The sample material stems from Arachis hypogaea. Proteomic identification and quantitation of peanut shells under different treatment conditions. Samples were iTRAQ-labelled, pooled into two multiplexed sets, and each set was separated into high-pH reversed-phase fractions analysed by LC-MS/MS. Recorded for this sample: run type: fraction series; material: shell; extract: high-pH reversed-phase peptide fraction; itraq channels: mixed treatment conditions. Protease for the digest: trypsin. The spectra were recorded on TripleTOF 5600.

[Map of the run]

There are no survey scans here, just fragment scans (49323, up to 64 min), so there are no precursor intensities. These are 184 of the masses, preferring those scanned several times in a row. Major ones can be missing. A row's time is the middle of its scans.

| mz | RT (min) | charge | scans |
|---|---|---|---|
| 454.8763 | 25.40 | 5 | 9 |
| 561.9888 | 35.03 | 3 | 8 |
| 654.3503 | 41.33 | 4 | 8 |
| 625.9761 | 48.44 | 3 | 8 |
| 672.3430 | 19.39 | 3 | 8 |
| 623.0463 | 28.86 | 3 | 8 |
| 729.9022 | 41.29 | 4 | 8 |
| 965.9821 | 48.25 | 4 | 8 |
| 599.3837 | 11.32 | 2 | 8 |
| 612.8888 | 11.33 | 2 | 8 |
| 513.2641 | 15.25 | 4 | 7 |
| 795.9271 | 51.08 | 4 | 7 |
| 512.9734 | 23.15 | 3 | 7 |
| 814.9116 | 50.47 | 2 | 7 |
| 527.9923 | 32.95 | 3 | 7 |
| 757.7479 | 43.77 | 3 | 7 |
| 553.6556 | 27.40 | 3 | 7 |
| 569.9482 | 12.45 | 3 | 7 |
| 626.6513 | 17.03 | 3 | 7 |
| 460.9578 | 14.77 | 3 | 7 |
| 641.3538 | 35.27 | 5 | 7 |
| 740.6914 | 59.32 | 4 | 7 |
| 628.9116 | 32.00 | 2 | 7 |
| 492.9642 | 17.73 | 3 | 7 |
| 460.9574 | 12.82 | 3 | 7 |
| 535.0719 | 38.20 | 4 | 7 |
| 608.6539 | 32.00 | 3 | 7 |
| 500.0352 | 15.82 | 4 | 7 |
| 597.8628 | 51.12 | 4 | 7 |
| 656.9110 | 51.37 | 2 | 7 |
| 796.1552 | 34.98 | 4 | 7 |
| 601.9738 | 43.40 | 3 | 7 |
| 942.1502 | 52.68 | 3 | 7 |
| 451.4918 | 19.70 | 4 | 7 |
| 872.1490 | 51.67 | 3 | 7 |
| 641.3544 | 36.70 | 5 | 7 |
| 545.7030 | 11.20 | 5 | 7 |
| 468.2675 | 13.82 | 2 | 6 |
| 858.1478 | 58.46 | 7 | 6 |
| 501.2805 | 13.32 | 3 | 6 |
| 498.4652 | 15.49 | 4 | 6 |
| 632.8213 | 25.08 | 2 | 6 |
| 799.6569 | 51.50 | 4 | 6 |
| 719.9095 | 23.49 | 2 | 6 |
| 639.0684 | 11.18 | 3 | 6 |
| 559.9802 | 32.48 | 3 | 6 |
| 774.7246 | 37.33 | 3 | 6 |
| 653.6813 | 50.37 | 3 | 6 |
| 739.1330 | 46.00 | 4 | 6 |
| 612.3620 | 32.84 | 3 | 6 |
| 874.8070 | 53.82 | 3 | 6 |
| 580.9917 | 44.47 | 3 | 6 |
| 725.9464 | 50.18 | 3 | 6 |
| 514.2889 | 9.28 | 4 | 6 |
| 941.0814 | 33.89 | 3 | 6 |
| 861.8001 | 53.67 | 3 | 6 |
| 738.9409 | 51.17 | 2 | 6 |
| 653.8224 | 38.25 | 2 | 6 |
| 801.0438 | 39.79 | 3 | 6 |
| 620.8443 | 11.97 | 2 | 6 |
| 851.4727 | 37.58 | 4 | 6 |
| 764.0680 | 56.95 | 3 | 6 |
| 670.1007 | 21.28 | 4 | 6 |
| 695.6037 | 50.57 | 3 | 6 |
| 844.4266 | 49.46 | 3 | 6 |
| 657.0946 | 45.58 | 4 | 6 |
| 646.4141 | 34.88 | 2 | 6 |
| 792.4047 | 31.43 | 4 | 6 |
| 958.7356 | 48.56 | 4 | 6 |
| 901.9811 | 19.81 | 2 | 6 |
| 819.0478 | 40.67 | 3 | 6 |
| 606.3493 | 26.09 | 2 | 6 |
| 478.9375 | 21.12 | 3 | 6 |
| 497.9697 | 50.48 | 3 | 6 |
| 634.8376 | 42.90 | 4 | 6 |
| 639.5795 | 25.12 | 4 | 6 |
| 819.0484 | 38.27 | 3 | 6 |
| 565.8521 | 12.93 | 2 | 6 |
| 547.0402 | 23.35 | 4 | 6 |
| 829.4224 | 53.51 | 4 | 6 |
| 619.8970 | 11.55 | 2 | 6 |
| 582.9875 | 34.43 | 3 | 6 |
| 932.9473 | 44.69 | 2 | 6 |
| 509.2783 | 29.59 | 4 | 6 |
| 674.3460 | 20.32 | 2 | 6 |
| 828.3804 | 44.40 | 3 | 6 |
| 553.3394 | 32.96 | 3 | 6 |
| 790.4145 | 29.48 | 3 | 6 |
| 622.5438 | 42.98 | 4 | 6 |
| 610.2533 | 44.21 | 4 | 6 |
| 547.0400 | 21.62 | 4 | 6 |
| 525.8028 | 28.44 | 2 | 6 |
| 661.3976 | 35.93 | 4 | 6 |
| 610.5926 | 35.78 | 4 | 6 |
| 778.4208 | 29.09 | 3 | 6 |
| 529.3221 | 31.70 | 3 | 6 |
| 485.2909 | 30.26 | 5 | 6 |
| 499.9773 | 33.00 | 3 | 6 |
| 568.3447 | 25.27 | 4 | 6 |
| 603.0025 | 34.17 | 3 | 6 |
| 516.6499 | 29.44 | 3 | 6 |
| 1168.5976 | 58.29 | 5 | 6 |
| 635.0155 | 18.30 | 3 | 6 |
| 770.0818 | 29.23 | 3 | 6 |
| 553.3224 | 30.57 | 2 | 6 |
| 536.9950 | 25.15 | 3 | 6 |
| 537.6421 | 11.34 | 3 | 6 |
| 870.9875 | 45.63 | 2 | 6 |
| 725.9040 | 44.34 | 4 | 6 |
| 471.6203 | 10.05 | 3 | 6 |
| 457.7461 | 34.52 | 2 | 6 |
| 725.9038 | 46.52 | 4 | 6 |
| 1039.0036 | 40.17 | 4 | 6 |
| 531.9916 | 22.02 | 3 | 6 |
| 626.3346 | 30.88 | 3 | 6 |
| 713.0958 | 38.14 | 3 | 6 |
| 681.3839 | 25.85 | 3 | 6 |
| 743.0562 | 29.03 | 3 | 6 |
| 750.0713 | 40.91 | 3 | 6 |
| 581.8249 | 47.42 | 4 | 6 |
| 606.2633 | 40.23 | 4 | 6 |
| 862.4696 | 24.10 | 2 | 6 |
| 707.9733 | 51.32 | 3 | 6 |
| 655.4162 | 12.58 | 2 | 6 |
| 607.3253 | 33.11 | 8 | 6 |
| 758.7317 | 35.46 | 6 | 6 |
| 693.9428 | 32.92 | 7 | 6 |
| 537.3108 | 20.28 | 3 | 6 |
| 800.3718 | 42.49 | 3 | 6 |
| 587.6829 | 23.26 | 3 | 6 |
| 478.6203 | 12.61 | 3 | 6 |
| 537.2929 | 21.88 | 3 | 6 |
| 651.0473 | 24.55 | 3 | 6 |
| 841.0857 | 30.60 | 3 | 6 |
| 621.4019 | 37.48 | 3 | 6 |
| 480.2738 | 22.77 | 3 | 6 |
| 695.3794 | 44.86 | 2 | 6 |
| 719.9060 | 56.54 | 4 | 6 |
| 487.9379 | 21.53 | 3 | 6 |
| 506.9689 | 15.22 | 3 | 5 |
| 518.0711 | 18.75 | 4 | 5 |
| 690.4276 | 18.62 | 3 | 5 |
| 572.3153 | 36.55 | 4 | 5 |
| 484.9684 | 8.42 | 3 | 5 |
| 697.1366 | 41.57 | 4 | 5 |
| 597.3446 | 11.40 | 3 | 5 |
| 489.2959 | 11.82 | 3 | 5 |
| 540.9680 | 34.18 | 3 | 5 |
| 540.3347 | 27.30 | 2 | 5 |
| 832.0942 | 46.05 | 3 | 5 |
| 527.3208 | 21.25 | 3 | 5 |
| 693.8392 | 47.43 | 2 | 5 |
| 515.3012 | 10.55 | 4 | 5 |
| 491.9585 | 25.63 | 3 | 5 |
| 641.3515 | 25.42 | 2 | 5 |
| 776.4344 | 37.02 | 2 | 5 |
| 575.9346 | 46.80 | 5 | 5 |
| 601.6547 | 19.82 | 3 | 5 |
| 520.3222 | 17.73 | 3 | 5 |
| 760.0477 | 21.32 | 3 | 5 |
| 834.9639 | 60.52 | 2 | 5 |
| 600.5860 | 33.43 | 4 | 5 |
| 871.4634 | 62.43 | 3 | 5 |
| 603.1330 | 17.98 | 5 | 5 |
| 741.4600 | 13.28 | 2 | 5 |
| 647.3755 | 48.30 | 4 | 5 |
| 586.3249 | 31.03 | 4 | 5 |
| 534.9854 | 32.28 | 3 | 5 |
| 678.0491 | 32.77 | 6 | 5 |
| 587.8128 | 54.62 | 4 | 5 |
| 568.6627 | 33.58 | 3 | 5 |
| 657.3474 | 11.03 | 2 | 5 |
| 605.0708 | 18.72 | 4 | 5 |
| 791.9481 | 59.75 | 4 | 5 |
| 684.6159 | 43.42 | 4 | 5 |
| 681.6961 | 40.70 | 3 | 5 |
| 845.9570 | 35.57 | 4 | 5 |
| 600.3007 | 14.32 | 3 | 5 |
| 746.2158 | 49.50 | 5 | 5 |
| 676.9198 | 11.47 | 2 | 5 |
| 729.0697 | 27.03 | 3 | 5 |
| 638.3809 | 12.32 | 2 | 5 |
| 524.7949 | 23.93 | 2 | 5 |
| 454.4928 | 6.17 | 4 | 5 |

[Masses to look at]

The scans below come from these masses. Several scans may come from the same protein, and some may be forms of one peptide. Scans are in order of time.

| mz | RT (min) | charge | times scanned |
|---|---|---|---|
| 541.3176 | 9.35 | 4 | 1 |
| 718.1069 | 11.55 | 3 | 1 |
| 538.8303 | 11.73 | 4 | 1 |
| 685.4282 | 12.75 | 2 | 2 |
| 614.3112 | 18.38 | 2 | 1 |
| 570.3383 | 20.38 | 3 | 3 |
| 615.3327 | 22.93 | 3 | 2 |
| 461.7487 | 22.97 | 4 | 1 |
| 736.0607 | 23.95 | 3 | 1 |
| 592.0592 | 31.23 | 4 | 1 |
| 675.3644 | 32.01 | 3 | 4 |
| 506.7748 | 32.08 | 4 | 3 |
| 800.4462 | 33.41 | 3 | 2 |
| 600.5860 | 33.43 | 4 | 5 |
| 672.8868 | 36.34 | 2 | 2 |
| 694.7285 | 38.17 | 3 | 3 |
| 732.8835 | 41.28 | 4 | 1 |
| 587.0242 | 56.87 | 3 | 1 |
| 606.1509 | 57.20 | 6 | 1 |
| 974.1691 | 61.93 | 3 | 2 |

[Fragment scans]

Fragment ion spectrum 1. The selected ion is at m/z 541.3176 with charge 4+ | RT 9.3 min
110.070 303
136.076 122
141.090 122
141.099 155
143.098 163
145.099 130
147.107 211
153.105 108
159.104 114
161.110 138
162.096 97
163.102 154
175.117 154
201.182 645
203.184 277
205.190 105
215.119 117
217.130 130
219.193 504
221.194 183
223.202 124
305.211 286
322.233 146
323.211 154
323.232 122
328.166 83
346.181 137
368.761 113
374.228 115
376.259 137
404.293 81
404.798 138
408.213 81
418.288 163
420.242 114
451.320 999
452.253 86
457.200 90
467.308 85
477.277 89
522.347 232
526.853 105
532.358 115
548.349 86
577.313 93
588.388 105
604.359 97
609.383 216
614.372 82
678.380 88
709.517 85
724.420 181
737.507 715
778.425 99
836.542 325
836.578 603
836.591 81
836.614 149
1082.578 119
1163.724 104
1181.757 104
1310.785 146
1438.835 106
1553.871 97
Interpreted peaks: 305.21: cleaved tag, 451.32: y1, 522.35: y2, 609.38: y3, 709.52: a1, 724.42: y4, 737.51: b1, 836.58: b2, 1082.58: y7, 1163.72: b5-H2O, 1181.76: b5, 1310.79: b6, 1438.84: b7, 1553.87: b8
Peptide call: (+304.21)-K(+304.21)VPFTEQDSAK(+304.21)
Match probability: 99%

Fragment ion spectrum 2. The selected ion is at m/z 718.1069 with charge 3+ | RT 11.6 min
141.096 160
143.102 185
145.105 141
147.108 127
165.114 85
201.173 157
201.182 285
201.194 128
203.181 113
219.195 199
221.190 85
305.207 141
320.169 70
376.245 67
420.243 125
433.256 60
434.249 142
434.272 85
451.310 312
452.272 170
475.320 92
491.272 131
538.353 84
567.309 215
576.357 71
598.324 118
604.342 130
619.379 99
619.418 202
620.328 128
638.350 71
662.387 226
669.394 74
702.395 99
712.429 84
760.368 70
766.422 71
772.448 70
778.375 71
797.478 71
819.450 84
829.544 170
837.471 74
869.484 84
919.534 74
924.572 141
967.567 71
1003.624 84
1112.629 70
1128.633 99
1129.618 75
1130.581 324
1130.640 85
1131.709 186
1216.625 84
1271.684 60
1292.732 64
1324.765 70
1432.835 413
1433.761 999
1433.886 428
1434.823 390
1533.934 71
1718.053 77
Interpreted peaks: 434.25: b1, 451.31: y1, 619.42: y3, 620.33: b3, 662.39: b7^2, 702.40: b8-NH3^2, 712.43: precursor-NH3^3, 760.37: b5-H2O, 778.38: b5, 829.54: y5, 1533.93: b9
Peptide call: (+304.21)-EADASLK(+304.21)PLPAK(+304.21)
Match probability: 99%

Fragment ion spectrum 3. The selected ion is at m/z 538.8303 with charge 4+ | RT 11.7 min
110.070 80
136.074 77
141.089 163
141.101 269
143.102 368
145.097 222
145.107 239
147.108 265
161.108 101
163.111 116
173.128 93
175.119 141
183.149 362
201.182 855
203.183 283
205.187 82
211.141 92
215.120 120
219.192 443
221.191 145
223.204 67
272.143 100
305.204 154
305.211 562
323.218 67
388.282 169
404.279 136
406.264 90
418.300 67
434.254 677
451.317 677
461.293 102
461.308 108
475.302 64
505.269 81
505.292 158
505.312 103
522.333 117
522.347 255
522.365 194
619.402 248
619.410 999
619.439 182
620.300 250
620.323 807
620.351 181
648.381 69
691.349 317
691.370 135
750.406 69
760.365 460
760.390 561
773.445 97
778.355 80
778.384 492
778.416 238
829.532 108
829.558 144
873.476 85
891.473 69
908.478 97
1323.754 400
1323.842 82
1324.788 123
Same neutral mass as scan 2, in a different charge state and at about the same time. Shared peaks include scan 2's b1, b3, b5, y1, y3 and y5.
Interpreted peaks: 305.21: cleaved tag, 406.26: a1, 434.25: b1, 451.32: y1, 505.29: b2, 522.35: y2, 619.41: y3, 620.32: b3, 691.35: b4, 760.39: b5-H2O, 778.38: b5, 829.53: y5, 873.48: b6-H2O, 891.47: b6, 1323.75: b7
Peptide call: (+304.21)-EADASLK(+304.21)PLPAK(+304.21)
Match probability: 99%

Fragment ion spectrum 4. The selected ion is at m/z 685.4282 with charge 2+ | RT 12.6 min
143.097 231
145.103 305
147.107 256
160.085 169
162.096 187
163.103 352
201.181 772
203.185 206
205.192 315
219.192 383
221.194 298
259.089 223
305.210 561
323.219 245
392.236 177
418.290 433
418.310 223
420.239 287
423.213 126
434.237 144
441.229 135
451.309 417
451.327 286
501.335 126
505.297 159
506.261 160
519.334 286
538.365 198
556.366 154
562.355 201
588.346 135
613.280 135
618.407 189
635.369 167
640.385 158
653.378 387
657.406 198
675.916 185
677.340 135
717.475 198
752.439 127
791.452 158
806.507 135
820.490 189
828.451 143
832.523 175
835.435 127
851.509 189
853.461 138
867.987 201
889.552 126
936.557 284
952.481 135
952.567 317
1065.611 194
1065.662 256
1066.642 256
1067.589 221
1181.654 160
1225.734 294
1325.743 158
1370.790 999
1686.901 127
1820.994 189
Interpreted peaks: 305.21: cleaved tag, 418.29: b1, 451.33: y1, 501.34: b2-H2O, 519.33: b2, 618.41: b3, 635.37: y3-H2O, 653.38: y3, 717.48: b4, 752.44: y4, 832.52: b5, 851.51: y5, 952.57: y6
Peptide call: (+304.21)-ITVVDSK(+304.21)
Match probability: 99%

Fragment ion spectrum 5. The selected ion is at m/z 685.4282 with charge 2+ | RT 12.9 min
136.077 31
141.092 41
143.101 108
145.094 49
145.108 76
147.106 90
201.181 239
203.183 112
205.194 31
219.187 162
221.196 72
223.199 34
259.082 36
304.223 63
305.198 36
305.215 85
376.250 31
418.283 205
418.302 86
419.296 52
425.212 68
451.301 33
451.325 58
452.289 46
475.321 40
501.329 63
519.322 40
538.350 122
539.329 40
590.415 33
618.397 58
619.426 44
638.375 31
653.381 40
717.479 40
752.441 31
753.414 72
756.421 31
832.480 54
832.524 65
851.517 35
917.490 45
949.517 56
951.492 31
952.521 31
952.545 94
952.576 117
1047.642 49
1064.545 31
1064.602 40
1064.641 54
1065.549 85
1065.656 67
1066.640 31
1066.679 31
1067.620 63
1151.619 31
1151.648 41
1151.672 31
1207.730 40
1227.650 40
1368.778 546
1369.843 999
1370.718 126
Same precursor as scan 4 and at about the same time. Recurring here: scan 4's b4, b5, y1, y3, y4, y5 and y6.
Interpreted peaks: 305.22: cleaved tag, 418.30: b1, 451.33: y1, 501.33: b2-H2O, 538.35: y2, 590.42: a3, 653.38: y3, 717.48: b4, 752.44: y4, 832.52: b5, 851.52: y5, 952.58: y6
Peptide call: (+304.21)-ITVVDSK(+304.21)
Match probability: 90%

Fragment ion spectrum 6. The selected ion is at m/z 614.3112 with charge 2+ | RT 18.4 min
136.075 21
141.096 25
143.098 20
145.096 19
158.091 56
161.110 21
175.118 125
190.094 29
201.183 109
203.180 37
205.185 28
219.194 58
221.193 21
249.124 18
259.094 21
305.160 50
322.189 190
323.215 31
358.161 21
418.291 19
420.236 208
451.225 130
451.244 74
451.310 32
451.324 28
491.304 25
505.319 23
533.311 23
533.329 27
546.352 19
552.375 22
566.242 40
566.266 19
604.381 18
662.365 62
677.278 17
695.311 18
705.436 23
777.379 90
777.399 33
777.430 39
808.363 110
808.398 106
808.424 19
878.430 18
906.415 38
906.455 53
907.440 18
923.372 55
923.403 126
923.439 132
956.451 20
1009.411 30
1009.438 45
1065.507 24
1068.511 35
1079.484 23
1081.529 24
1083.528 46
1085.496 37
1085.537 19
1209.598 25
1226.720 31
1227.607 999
Interpreted peaks: 158.09: y1-NH3, 175.12: y1, 305.16: y2-NH3, 322.19: y2, 358.16: int. LED, 420.24: b1, 451.23: y3, 505.32: a2, 533.33: b2, 566.27: y4, 662.37: b3, 677.28: y5-H2O, 695.31: y5, 777.40: b4, 808.40: y6, 906.46: b5
Peptide call: (+304.21)-DLEDEFR
Match probability: 99%

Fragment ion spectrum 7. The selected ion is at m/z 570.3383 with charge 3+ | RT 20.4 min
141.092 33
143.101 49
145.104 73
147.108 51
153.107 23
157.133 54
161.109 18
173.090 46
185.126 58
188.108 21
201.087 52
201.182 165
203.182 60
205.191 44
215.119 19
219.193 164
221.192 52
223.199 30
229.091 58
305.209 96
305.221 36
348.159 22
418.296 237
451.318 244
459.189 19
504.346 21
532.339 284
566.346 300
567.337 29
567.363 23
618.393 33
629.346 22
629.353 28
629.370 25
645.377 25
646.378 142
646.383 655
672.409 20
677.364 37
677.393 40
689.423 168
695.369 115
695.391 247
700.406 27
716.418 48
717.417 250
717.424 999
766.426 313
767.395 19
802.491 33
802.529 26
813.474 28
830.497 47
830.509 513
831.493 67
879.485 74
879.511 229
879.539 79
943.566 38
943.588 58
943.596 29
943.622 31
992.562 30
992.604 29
Interpreted peaks: 201.09: int. AE, 229.09: int. NN, 418.30: b1, 451.32: y1, 504.35: a2, 532.34: b2, 566.35: y2, 618.39: a3, 629.35: b3-NH3, 646.38: b3, 689.42: a4, 695.39: y3, 717.42: b4, 766.43: y4, 813.47: b5-NH3, 830.51: b5, 879.51: y5, 943.59: b6, 992.60: y6
Peptide call: (+304.21)-LNNAILAEDK(+304.21)
Match probability: 99%

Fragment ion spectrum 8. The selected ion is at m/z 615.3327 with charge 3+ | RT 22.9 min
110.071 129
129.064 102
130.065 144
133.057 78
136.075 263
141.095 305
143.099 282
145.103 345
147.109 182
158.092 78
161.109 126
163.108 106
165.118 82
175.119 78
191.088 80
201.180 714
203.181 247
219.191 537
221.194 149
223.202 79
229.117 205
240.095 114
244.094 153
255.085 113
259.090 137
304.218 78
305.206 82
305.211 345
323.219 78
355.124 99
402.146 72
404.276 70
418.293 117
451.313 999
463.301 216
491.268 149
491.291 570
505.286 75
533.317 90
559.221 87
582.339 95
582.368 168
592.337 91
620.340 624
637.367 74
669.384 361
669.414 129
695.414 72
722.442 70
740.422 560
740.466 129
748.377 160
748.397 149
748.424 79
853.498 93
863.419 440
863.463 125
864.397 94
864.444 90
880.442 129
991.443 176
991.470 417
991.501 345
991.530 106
Interpreted peaks: 305.21: cleaved tag, 451.31: y1, 463.30: a1, 491.29: b1, 582.37: y2, 592.34: a2, 620.34: b2, 669.38: y3, 740.42: y4, 748.40: b3, 853.50: y5, 863.42: b4, 991.47: b5
Peptide call: (+304.21)-WEQDQIASMK(+304.21)
Match probability: 99%

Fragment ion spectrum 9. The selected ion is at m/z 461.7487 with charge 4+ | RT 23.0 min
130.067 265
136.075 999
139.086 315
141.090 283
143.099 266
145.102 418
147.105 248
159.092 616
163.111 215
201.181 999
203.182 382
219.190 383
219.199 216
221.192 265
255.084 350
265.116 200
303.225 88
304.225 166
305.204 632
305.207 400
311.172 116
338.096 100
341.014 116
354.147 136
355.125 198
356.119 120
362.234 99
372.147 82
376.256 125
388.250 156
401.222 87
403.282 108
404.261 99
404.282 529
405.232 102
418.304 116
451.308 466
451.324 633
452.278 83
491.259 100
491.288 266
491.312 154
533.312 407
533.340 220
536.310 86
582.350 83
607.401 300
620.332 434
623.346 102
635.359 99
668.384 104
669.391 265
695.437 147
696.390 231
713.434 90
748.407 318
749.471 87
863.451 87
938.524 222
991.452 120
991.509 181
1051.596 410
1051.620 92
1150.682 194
Same neutral mass as scan 8, at another charge and at about the same time. Shared peaks include that scan's b1, b2, b3, y1 and y3.
Interpreted peaks: 159.09: Imm-W, 451.32: y1, 491.29: b1, 582.35: y2, 620.33: b2, 669.39: y3, 748.41: b3
Peptide call: (+304.21)-WEQDQIASMK(+304.21)
Match probability: 95%

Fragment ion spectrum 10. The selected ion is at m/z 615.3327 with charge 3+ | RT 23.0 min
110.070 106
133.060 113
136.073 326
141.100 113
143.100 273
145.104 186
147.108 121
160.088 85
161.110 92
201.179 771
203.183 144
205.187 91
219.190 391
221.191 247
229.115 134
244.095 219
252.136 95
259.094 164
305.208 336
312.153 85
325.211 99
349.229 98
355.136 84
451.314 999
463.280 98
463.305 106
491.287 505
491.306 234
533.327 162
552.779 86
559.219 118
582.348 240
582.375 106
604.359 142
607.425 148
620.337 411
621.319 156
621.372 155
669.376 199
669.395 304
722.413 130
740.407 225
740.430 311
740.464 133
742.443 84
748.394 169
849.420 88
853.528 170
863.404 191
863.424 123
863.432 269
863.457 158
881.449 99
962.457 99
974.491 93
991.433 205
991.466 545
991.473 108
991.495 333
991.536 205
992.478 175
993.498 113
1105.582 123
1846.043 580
The same precursor as scan 8 and at about the same time. The peaks in common include scan 8's b1, b2, b3, b4, b5, y1, y3 and y4.
Interpreted peaks: 451.31: y1, 463.31: a1, 491.29: b1, 582.35: y2, 620.34: b2, 669.40: y3, 722.41: y4-H2O, 740.43: y4, 748.39: b3, 853.53: y5, 863.42: b4, 991.47: b5
Peptide call: (+304.21)-WEQDQIASMK(+304.21)
Match probability: 99%

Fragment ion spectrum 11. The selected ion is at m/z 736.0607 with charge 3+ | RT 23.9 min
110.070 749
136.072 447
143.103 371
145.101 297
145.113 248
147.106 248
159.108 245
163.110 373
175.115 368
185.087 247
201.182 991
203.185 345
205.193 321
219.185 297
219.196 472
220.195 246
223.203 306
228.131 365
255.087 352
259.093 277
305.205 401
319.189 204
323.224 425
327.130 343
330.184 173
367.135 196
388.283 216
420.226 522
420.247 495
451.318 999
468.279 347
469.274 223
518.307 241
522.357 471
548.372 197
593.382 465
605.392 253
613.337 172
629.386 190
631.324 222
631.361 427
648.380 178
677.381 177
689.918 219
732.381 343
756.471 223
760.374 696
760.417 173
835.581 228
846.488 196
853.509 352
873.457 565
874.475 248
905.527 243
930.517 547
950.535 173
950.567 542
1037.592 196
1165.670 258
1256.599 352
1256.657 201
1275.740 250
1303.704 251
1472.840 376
Interpreted peaks: 327.13: int. PND, 451.32: y1, 468.28: b1, 522.36: y2, 593.38: y3, 613.34: b2-H2O, 732.38: a3, 760.37: b3, 853.51: y5, 873.46: b4, 950.57: y6, 1256.60: b8
Peptide call: (+304.21)-YYELGPNDPPYAAK(+304.21)
Match probability: 99%

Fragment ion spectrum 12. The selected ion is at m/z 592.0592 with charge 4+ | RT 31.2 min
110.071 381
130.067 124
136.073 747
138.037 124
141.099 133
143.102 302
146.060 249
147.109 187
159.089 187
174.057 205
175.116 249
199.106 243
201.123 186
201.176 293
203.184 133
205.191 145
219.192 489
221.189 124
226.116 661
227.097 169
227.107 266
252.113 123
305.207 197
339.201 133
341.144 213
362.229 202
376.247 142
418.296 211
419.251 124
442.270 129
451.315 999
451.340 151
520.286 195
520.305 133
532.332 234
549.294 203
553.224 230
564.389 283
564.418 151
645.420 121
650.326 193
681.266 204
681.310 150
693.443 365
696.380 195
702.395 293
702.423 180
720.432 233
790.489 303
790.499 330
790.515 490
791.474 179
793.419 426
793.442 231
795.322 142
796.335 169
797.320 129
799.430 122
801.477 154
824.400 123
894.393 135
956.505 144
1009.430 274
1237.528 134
Interpreted peaks: 110.07: Imm-H, 174.06: b1, 339.20: int. PQL, 341.14: b5^2, 451.32: y1, 553.22: b4, 681.27: b5, 693.44: y3, 790.50: y4, 795.32: b6, 894.39: b7, 1009.43: b8, 1237.53: b10
Peptide call: (+42.01)-MQHNQNVDIDPQLPEIK(+304.21)
Match probability: 99%

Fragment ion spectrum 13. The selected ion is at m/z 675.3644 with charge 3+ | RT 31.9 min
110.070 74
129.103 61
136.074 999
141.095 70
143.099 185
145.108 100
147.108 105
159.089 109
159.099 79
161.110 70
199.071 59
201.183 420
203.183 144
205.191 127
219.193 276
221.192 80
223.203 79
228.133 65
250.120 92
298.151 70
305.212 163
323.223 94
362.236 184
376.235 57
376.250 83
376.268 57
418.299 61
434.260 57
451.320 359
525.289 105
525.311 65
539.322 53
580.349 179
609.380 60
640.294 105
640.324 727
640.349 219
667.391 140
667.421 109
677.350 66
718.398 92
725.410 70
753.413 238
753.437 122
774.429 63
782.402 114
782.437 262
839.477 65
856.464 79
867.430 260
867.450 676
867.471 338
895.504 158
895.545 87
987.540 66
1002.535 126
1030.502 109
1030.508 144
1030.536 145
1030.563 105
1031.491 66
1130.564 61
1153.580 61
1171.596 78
Interpreted peaks: 136.07: Imm-Y, 305.21: cleaved tag, 362.24: b1, 451.32: y1, 525.29: b2, 580.35: y2, 640.32: b3, 667.39: y3, 725.41: a4, 753.41: b4, 867.45: b5, 895.50: y5, 1030.51: b6
Peptide call: (+304.21)-GYDINYVLDSEK(+304.21)
Match probability: 99%

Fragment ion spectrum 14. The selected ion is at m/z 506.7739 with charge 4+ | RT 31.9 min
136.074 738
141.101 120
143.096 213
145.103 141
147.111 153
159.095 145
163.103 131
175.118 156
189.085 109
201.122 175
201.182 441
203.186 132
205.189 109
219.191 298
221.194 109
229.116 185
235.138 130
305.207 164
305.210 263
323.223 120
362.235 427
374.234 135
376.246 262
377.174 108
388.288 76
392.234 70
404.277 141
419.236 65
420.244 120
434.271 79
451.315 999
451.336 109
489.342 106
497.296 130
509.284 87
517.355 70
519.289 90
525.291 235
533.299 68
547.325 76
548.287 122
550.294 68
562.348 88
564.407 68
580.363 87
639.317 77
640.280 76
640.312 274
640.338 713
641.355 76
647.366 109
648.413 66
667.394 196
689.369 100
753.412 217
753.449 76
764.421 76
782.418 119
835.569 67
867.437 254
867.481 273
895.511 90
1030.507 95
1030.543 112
The same neutral mass as scan 13, at another charge and at about the same time. Shared peaks include scan 13's b3, b4, b5, b6, y1, y2, y3 and y5.
Interpreted peaks: 136.07: Imm-Y, 305.21: cleaved tag, 362.24: b1, 451.32: y1, 497.30: a2, 525.29: b2, 562.35: y2-H2O, 580.36: y2, 640.31: b3, 667.39: y3, 753.41: b4, 764.42: y4-H2O, 782.42: y4, 867.44: b5, 895.51: y5, 1030.51: b6
Peptide call: (+304.21)-GYDINYVLDSEK(+304.21)
Match probability: 99%

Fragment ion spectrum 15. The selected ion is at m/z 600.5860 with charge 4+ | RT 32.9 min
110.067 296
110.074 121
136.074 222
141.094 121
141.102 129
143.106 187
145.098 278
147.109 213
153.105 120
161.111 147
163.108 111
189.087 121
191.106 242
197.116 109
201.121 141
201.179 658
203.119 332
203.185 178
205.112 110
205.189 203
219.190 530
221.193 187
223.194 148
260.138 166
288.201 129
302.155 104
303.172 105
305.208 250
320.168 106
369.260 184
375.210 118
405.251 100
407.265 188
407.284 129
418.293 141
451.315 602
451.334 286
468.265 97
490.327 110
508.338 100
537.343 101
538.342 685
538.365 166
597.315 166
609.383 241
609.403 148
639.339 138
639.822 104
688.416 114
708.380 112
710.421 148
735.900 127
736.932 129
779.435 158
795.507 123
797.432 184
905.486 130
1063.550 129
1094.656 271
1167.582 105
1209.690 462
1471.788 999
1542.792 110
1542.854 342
Interpreted peaks: 369.26: b1^2, 451.32: y1, 490.33: b3^2, 538.34: y2, 609.38: y3, 710.42: y4, 1094.66: b4, 1209.69: b5, 1471.79: b7, 1542.85: b8
Peptide call: (+304.21)-K(+304.21)LEDDFDAFTASK(+304.21)
Match probability: 99%

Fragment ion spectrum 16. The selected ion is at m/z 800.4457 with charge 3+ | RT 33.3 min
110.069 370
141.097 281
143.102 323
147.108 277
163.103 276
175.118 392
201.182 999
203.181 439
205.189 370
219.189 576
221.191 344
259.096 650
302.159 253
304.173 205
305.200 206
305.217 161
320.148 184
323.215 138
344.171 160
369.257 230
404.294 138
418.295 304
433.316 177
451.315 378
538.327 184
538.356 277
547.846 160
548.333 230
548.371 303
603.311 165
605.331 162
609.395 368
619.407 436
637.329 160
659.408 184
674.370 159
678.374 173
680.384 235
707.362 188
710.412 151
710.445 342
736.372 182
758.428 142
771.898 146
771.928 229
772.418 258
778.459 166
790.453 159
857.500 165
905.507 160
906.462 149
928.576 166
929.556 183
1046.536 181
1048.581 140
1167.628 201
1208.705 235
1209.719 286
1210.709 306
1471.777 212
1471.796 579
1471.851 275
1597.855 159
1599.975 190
Same neutral mass as scan 15, in a different charge state and at about the same time. Shared peaks include scan 15's b1^2, b7, y1 and y3.
Interpreted peaks: 305.20: y3^2, 305.22: cleaved tag, 369.26: b1^2, 451.32: y1, 538.36: y2, 547.85: b4^2, 609.40: y3, 710.45: y4, 771.93: b8^2, 857.50: y5, 1209.72: b5, 1471.80: b7
Peptide call: (+304.21)-K(+304.21)LEDDFDAFTASK(+304.21)
Match probability: 99%

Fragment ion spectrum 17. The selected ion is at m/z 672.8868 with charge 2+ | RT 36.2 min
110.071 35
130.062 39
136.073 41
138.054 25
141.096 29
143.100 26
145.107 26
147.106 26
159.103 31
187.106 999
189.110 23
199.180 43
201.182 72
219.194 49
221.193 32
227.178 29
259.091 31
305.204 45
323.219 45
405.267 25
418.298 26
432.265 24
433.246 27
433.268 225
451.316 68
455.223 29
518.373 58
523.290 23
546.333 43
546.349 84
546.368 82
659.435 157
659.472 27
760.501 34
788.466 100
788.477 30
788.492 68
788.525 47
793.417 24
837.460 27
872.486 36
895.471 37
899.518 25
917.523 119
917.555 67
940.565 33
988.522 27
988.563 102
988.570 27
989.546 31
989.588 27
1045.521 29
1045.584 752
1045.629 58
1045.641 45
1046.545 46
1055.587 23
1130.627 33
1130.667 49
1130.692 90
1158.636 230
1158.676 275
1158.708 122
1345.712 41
Interpreted peaks: 187.11: y2, 259.09: int. EE, 405.27: a1, 433.27: b1, 546.35: b2, 659.44: b3, 788.48: b4, 899.52: b5-H2O, 917.52: b5, 988.56: b6, 1045.58: b7, 1130.67: a8, 1158.68: b8
Peptide call: (+304.21)-QLLEEAGLPA
Match probability: 99%

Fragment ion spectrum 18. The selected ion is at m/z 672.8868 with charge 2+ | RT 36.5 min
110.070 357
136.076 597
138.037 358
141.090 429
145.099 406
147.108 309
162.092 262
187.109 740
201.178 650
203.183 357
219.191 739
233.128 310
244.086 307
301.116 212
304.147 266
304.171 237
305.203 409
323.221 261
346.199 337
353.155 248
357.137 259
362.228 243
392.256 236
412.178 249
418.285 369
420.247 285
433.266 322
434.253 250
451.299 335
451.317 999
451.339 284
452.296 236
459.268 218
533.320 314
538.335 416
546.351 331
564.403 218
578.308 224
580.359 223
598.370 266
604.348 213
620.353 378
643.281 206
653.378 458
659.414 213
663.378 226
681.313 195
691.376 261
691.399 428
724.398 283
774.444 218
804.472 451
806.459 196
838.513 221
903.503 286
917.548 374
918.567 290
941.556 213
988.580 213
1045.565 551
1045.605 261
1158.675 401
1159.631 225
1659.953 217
The same precursor as scan 17 and at about the same time. Shared peaks include scan 17's b1, b2, b6, b7, b8 and y2.
Interpreted peaks: 187.11: y2, 433.27: b1, 546.35: b2, 988.58: b6, 1045.57: b7, 1158.68: b8
Peptide call: (+304.21)-QLLEEAGLPA
Match probability: 70%
Other contenders: another sequence or form (confidence 30%)

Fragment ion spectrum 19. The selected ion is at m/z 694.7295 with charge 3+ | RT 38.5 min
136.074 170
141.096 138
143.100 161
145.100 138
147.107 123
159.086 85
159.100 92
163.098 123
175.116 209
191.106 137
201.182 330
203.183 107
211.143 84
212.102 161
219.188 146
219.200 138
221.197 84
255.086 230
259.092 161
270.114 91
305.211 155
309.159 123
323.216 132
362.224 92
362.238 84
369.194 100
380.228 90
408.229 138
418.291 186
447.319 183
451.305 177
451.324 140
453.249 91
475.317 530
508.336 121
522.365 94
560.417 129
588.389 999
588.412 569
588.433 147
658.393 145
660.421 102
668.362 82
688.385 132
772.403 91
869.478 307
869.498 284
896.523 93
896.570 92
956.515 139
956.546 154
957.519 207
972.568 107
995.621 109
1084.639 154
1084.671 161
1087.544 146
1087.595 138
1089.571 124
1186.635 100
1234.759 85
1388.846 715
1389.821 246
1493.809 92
Interpreted peaks: 175.12: y1, 305.21: cleaved tag, 362.24: b1, 447.32: a2, 453.25: int. PNLQ, 475.32: b2, 560.42: a3, 588.41: b3, 658.39: y5, 869.48: y7, 956.52: y8, 995.62: b7, 1087.54: y9, 1186.64: y10
Peptide call: (+304.21)-GLLPPNVMSPNLQIER
Match probability: 99%

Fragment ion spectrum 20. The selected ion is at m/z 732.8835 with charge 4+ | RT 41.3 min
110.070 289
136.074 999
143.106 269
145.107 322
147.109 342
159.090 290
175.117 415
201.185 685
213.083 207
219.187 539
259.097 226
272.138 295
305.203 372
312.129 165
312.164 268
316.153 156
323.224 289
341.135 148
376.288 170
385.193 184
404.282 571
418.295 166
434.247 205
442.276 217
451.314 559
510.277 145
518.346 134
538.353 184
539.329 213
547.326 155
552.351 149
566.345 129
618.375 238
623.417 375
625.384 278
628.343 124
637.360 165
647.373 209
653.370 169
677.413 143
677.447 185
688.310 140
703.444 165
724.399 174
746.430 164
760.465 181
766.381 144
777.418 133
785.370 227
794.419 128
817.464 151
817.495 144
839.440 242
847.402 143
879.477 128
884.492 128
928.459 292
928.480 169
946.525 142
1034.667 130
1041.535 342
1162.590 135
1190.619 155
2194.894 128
Interpreted peaks: 376.29: a1, 404.28: b1, 451.31: y1, 623.42: y3, 703.44: b4, 760.47: b5, 946.53: b7, 1034.67: y7
Peptide call: (+304.21)-VLGEGDADASDSMNDILAQVATK(+304.21)
Match probability: 60%
Other contenders: another sequence or form (confidence 40%)

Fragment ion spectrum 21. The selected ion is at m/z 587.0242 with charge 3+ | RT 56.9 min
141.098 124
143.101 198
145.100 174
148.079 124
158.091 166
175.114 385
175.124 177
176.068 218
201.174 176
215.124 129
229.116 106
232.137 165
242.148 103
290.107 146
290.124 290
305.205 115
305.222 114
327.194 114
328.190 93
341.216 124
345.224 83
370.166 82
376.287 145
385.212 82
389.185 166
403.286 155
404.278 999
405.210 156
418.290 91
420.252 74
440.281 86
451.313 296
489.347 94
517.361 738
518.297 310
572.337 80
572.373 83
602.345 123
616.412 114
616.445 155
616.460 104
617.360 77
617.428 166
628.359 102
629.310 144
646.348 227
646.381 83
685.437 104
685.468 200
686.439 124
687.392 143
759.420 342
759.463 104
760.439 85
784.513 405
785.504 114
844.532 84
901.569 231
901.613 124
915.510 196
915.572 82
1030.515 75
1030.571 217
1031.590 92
Interpreted peaks: 158.09: y1-NH3, 341.22: int. VIQ, 376.29: a1, 404.28: b1, 405.21: y3, 517.36: b2, 518.30: y4, 616.45: b3, 646.35: y5, 844.53: b5, 901.57: b6, 915.51: y8, 1030.57: y9
Peptide call: (+304.21)-VLVLDGVIQLTER
Match probability: 99%

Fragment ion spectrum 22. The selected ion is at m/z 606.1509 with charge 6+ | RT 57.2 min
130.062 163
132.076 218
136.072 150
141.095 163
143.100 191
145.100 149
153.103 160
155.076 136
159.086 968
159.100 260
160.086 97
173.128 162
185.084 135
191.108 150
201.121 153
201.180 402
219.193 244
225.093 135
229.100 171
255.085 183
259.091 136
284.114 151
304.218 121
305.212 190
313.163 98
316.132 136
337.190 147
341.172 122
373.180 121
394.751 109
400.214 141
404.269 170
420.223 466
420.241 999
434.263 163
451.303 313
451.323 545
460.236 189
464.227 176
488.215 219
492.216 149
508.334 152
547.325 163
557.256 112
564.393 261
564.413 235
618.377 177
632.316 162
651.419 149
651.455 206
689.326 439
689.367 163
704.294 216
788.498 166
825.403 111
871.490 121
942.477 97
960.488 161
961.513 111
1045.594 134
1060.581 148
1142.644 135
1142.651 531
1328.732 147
Interpreted peaks: 305.21: cleaved tag, 316.13: int. SPM, 394.75: y4^2, 420.24: b1, 451.32: y1, 564.39: y2, 632.32: b3, 788.50: y4, 942.48: b7-H2O, 960.49: b7, 1045.59: y7, 1142.64: y8, 1328.73: y9
Peptide call: (+304.21)-DPN(+0.98)GISAVIPGWFSEISPMWPGEAHSLK(+304.21)
Match probability: 85%
Other contenders: another sequence or form (confidence 15%)

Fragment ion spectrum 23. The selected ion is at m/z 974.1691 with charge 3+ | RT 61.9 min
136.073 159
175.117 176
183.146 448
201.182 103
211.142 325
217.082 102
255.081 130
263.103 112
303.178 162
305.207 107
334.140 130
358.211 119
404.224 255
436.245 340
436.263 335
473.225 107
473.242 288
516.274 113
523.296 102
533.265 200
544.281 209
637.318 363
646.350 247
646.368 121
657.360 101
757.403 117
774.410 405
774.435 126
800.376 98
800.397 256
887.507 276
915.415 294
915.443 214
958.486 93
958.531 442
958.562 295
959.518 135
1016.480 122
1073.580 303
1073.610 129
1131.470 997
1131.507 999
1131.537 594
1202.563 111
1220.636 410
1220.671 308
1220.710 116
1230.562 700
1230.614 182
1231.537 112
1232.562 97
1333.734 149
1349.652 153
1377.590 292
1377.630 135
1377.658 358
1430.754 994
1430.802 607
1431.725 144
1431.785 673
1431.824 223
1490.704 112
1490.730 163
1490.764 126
Interpreted peaks: 136.07: Imm-Y, 175.12: y1, 211.14: int. LP, 217.08: int. DT, 263.10: int. FD, 303.18: y3, 334.14: int. FDA, 358.21: int. FLP, 404.22: y4, 436.25: b1, 473.24: int. PIFD, 533.27: y5, 544.28: int. PIFDA, 637.32: b3, 646.35: y6, 657.36: int. PIFDAI, 774.41: y7, 800.40: b4, 887.51: y8, 915.42: b5, 958.53: y9, 1016.48: b6, 1073.58: y10, 1131.51: b7, 1202.56: a8, 1220.64: y11, 1230.56: b8, 1333.73: y12, 1377.63: b9, 1430.75: y13, 1490.70: b10
Peptide call: (+304.21)-MSNYDTDVFLPIFDAIQLETGAR
Match probability: 99%

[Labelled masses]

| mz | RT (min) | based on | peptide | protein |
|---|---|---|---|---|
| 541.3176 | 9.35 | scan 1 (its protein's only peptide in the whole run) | (+304.21)-K(+304.21)VPFTEQDSAK(+304.21) | Uncharacterized protein (A0A445BTR1) (rests on one peptide) |
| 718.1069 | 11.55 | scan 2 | (+304.21)-EADASLK(+304.21)PLPAK(+304.21) | Alanine--tRNA ligase (A0A445E3E5) |
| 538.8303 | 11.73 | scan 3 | (+304.21)-EADASLK(+304.21)PLPAK(+304.21) | Alanine--tRNA ligase (A0A445E3E5) |
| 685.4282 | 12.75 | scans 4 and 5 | (+304.21)-ITVVDSK(+304.21) | Aldose 1-epimerase (A0A444ZQ48) |
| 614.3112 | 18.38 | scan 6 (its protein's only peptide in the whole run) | (+304.21)-DLEDEFR | aminocyclopropanecarboxylate oxidase (A0A445EL78) (rests on one peptide) |
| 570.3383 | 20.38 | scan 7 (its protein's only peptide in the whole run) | (+304.21)-LNNAILAEDK(+304.21) | Adenosine kinase (A0A445E7D6) (rests on one peptide) |
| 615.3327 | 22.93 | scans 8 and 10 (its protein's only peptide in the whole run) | (+304.21)-WEQDQIASMK(+304.21) | ABC transporter domain-containing protein (A0A445BWK1) (rests on one peptide) |
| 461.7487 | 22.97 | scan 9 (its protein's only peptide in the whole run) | (+304.21)-WEQDQIASMK(+304.21) | ABC transporter domain-containing protein (A0A445BWK1) (rests on one peptide) |
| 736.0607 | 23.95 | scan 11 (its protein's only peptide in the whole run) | (+304.21)-YYELGPNDPPYAAK(+304.21) | Uncharacterized protein (A0A445E2B0) (rests on one peptide) |
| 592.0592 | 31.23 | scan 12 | (+42.01)-MQHNQNVDIDPQLPEIK(+304.21) | UspA domain-containing protein (A0A444Y4T5) |
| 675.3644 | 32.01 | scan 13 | (+304.21)-GYDINYVLDSEK(+304.21) | Aldose 1-epimerase (A0A444ZQ48) |
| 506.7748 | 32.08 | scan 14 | (+304.21)-GYDINYVLDSEK(+304.21) | Aldose 1-epimerase (A0A444ZQ48) |
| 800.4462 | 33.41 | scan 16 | (+304.21)-K(+304.21)LEDDFDAFTASK(+304.21) | UspA domain-containing protein (A0A444Y4T5) |
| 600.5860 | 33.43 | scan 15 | (+304.21)-K(+304.21)LEDDFDAFTASK(+304.21) | UspA domain-containing protein (A0A444Y4T5) |
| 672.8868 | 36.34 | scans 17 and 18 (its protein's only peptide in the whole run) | (+304.21)-QLLEEAGLPA | ACB domain-containing protein (A0A444WVD1) (rests on one peptide) |
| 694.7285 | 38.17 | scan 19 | (+304.21)-GLLPPNVMSPNLQIER | Malic enzyme (A0A445EIS2) |
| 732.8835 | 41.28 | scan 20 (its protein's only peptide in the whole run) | (+304.21)-VLGEGDADASDSMNDILAQVATK(+304.21) (uncertain) | AP-1 complex subunit gamma (A0A444Z6Q3), if the peptide is right (rests on one peptide) |
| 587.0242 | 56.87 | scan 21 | (+304.21)-VLVLDGVIQLTER | spermidine synthase (A0A445D8G8) |
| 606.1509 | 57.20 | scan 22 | (+304.21)-DPN(+0.98)GISAVIPGWFSEISPMWPGEAHSLK(+304.21) | spermidine synthase (A0A445D8G8) |
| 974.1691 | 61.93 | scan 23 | (+304.21)-MSNYDTDVFLPIFDAIQLETGAR | Alanine--tRNA ligase (A0A445E3E5) |

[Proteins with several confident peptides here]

- Scans 2, 3 and 23: 2 peptides of Alanine--tRNA ligase (Ahy_A03g016492, A0A445E3E5). These scans cover residues 282-293 and 312-334 of its 1003 residues.
- Scans 4, 5, 13 and 14: 2 peptides of Aldose 1-epimerase (Ahy_B04g073294, A0A444ZQ48). These scans cover residues 218-224 and 259-270 of its 359 residues.
- Scans 12, 15 and 16: 2 peptides of UspA domain-containing protein (Ahy_B08g092864, A0A444Y4T5). These scans cover residues 1-17 and 115-127 of its 249 residues.
- Scans 21 and 22: 2 peptides of spermidine synthase (Ahy_A05g025310, A0A445D8G8). These scans cover residues 38-65 and 91-103 of its 355 residues.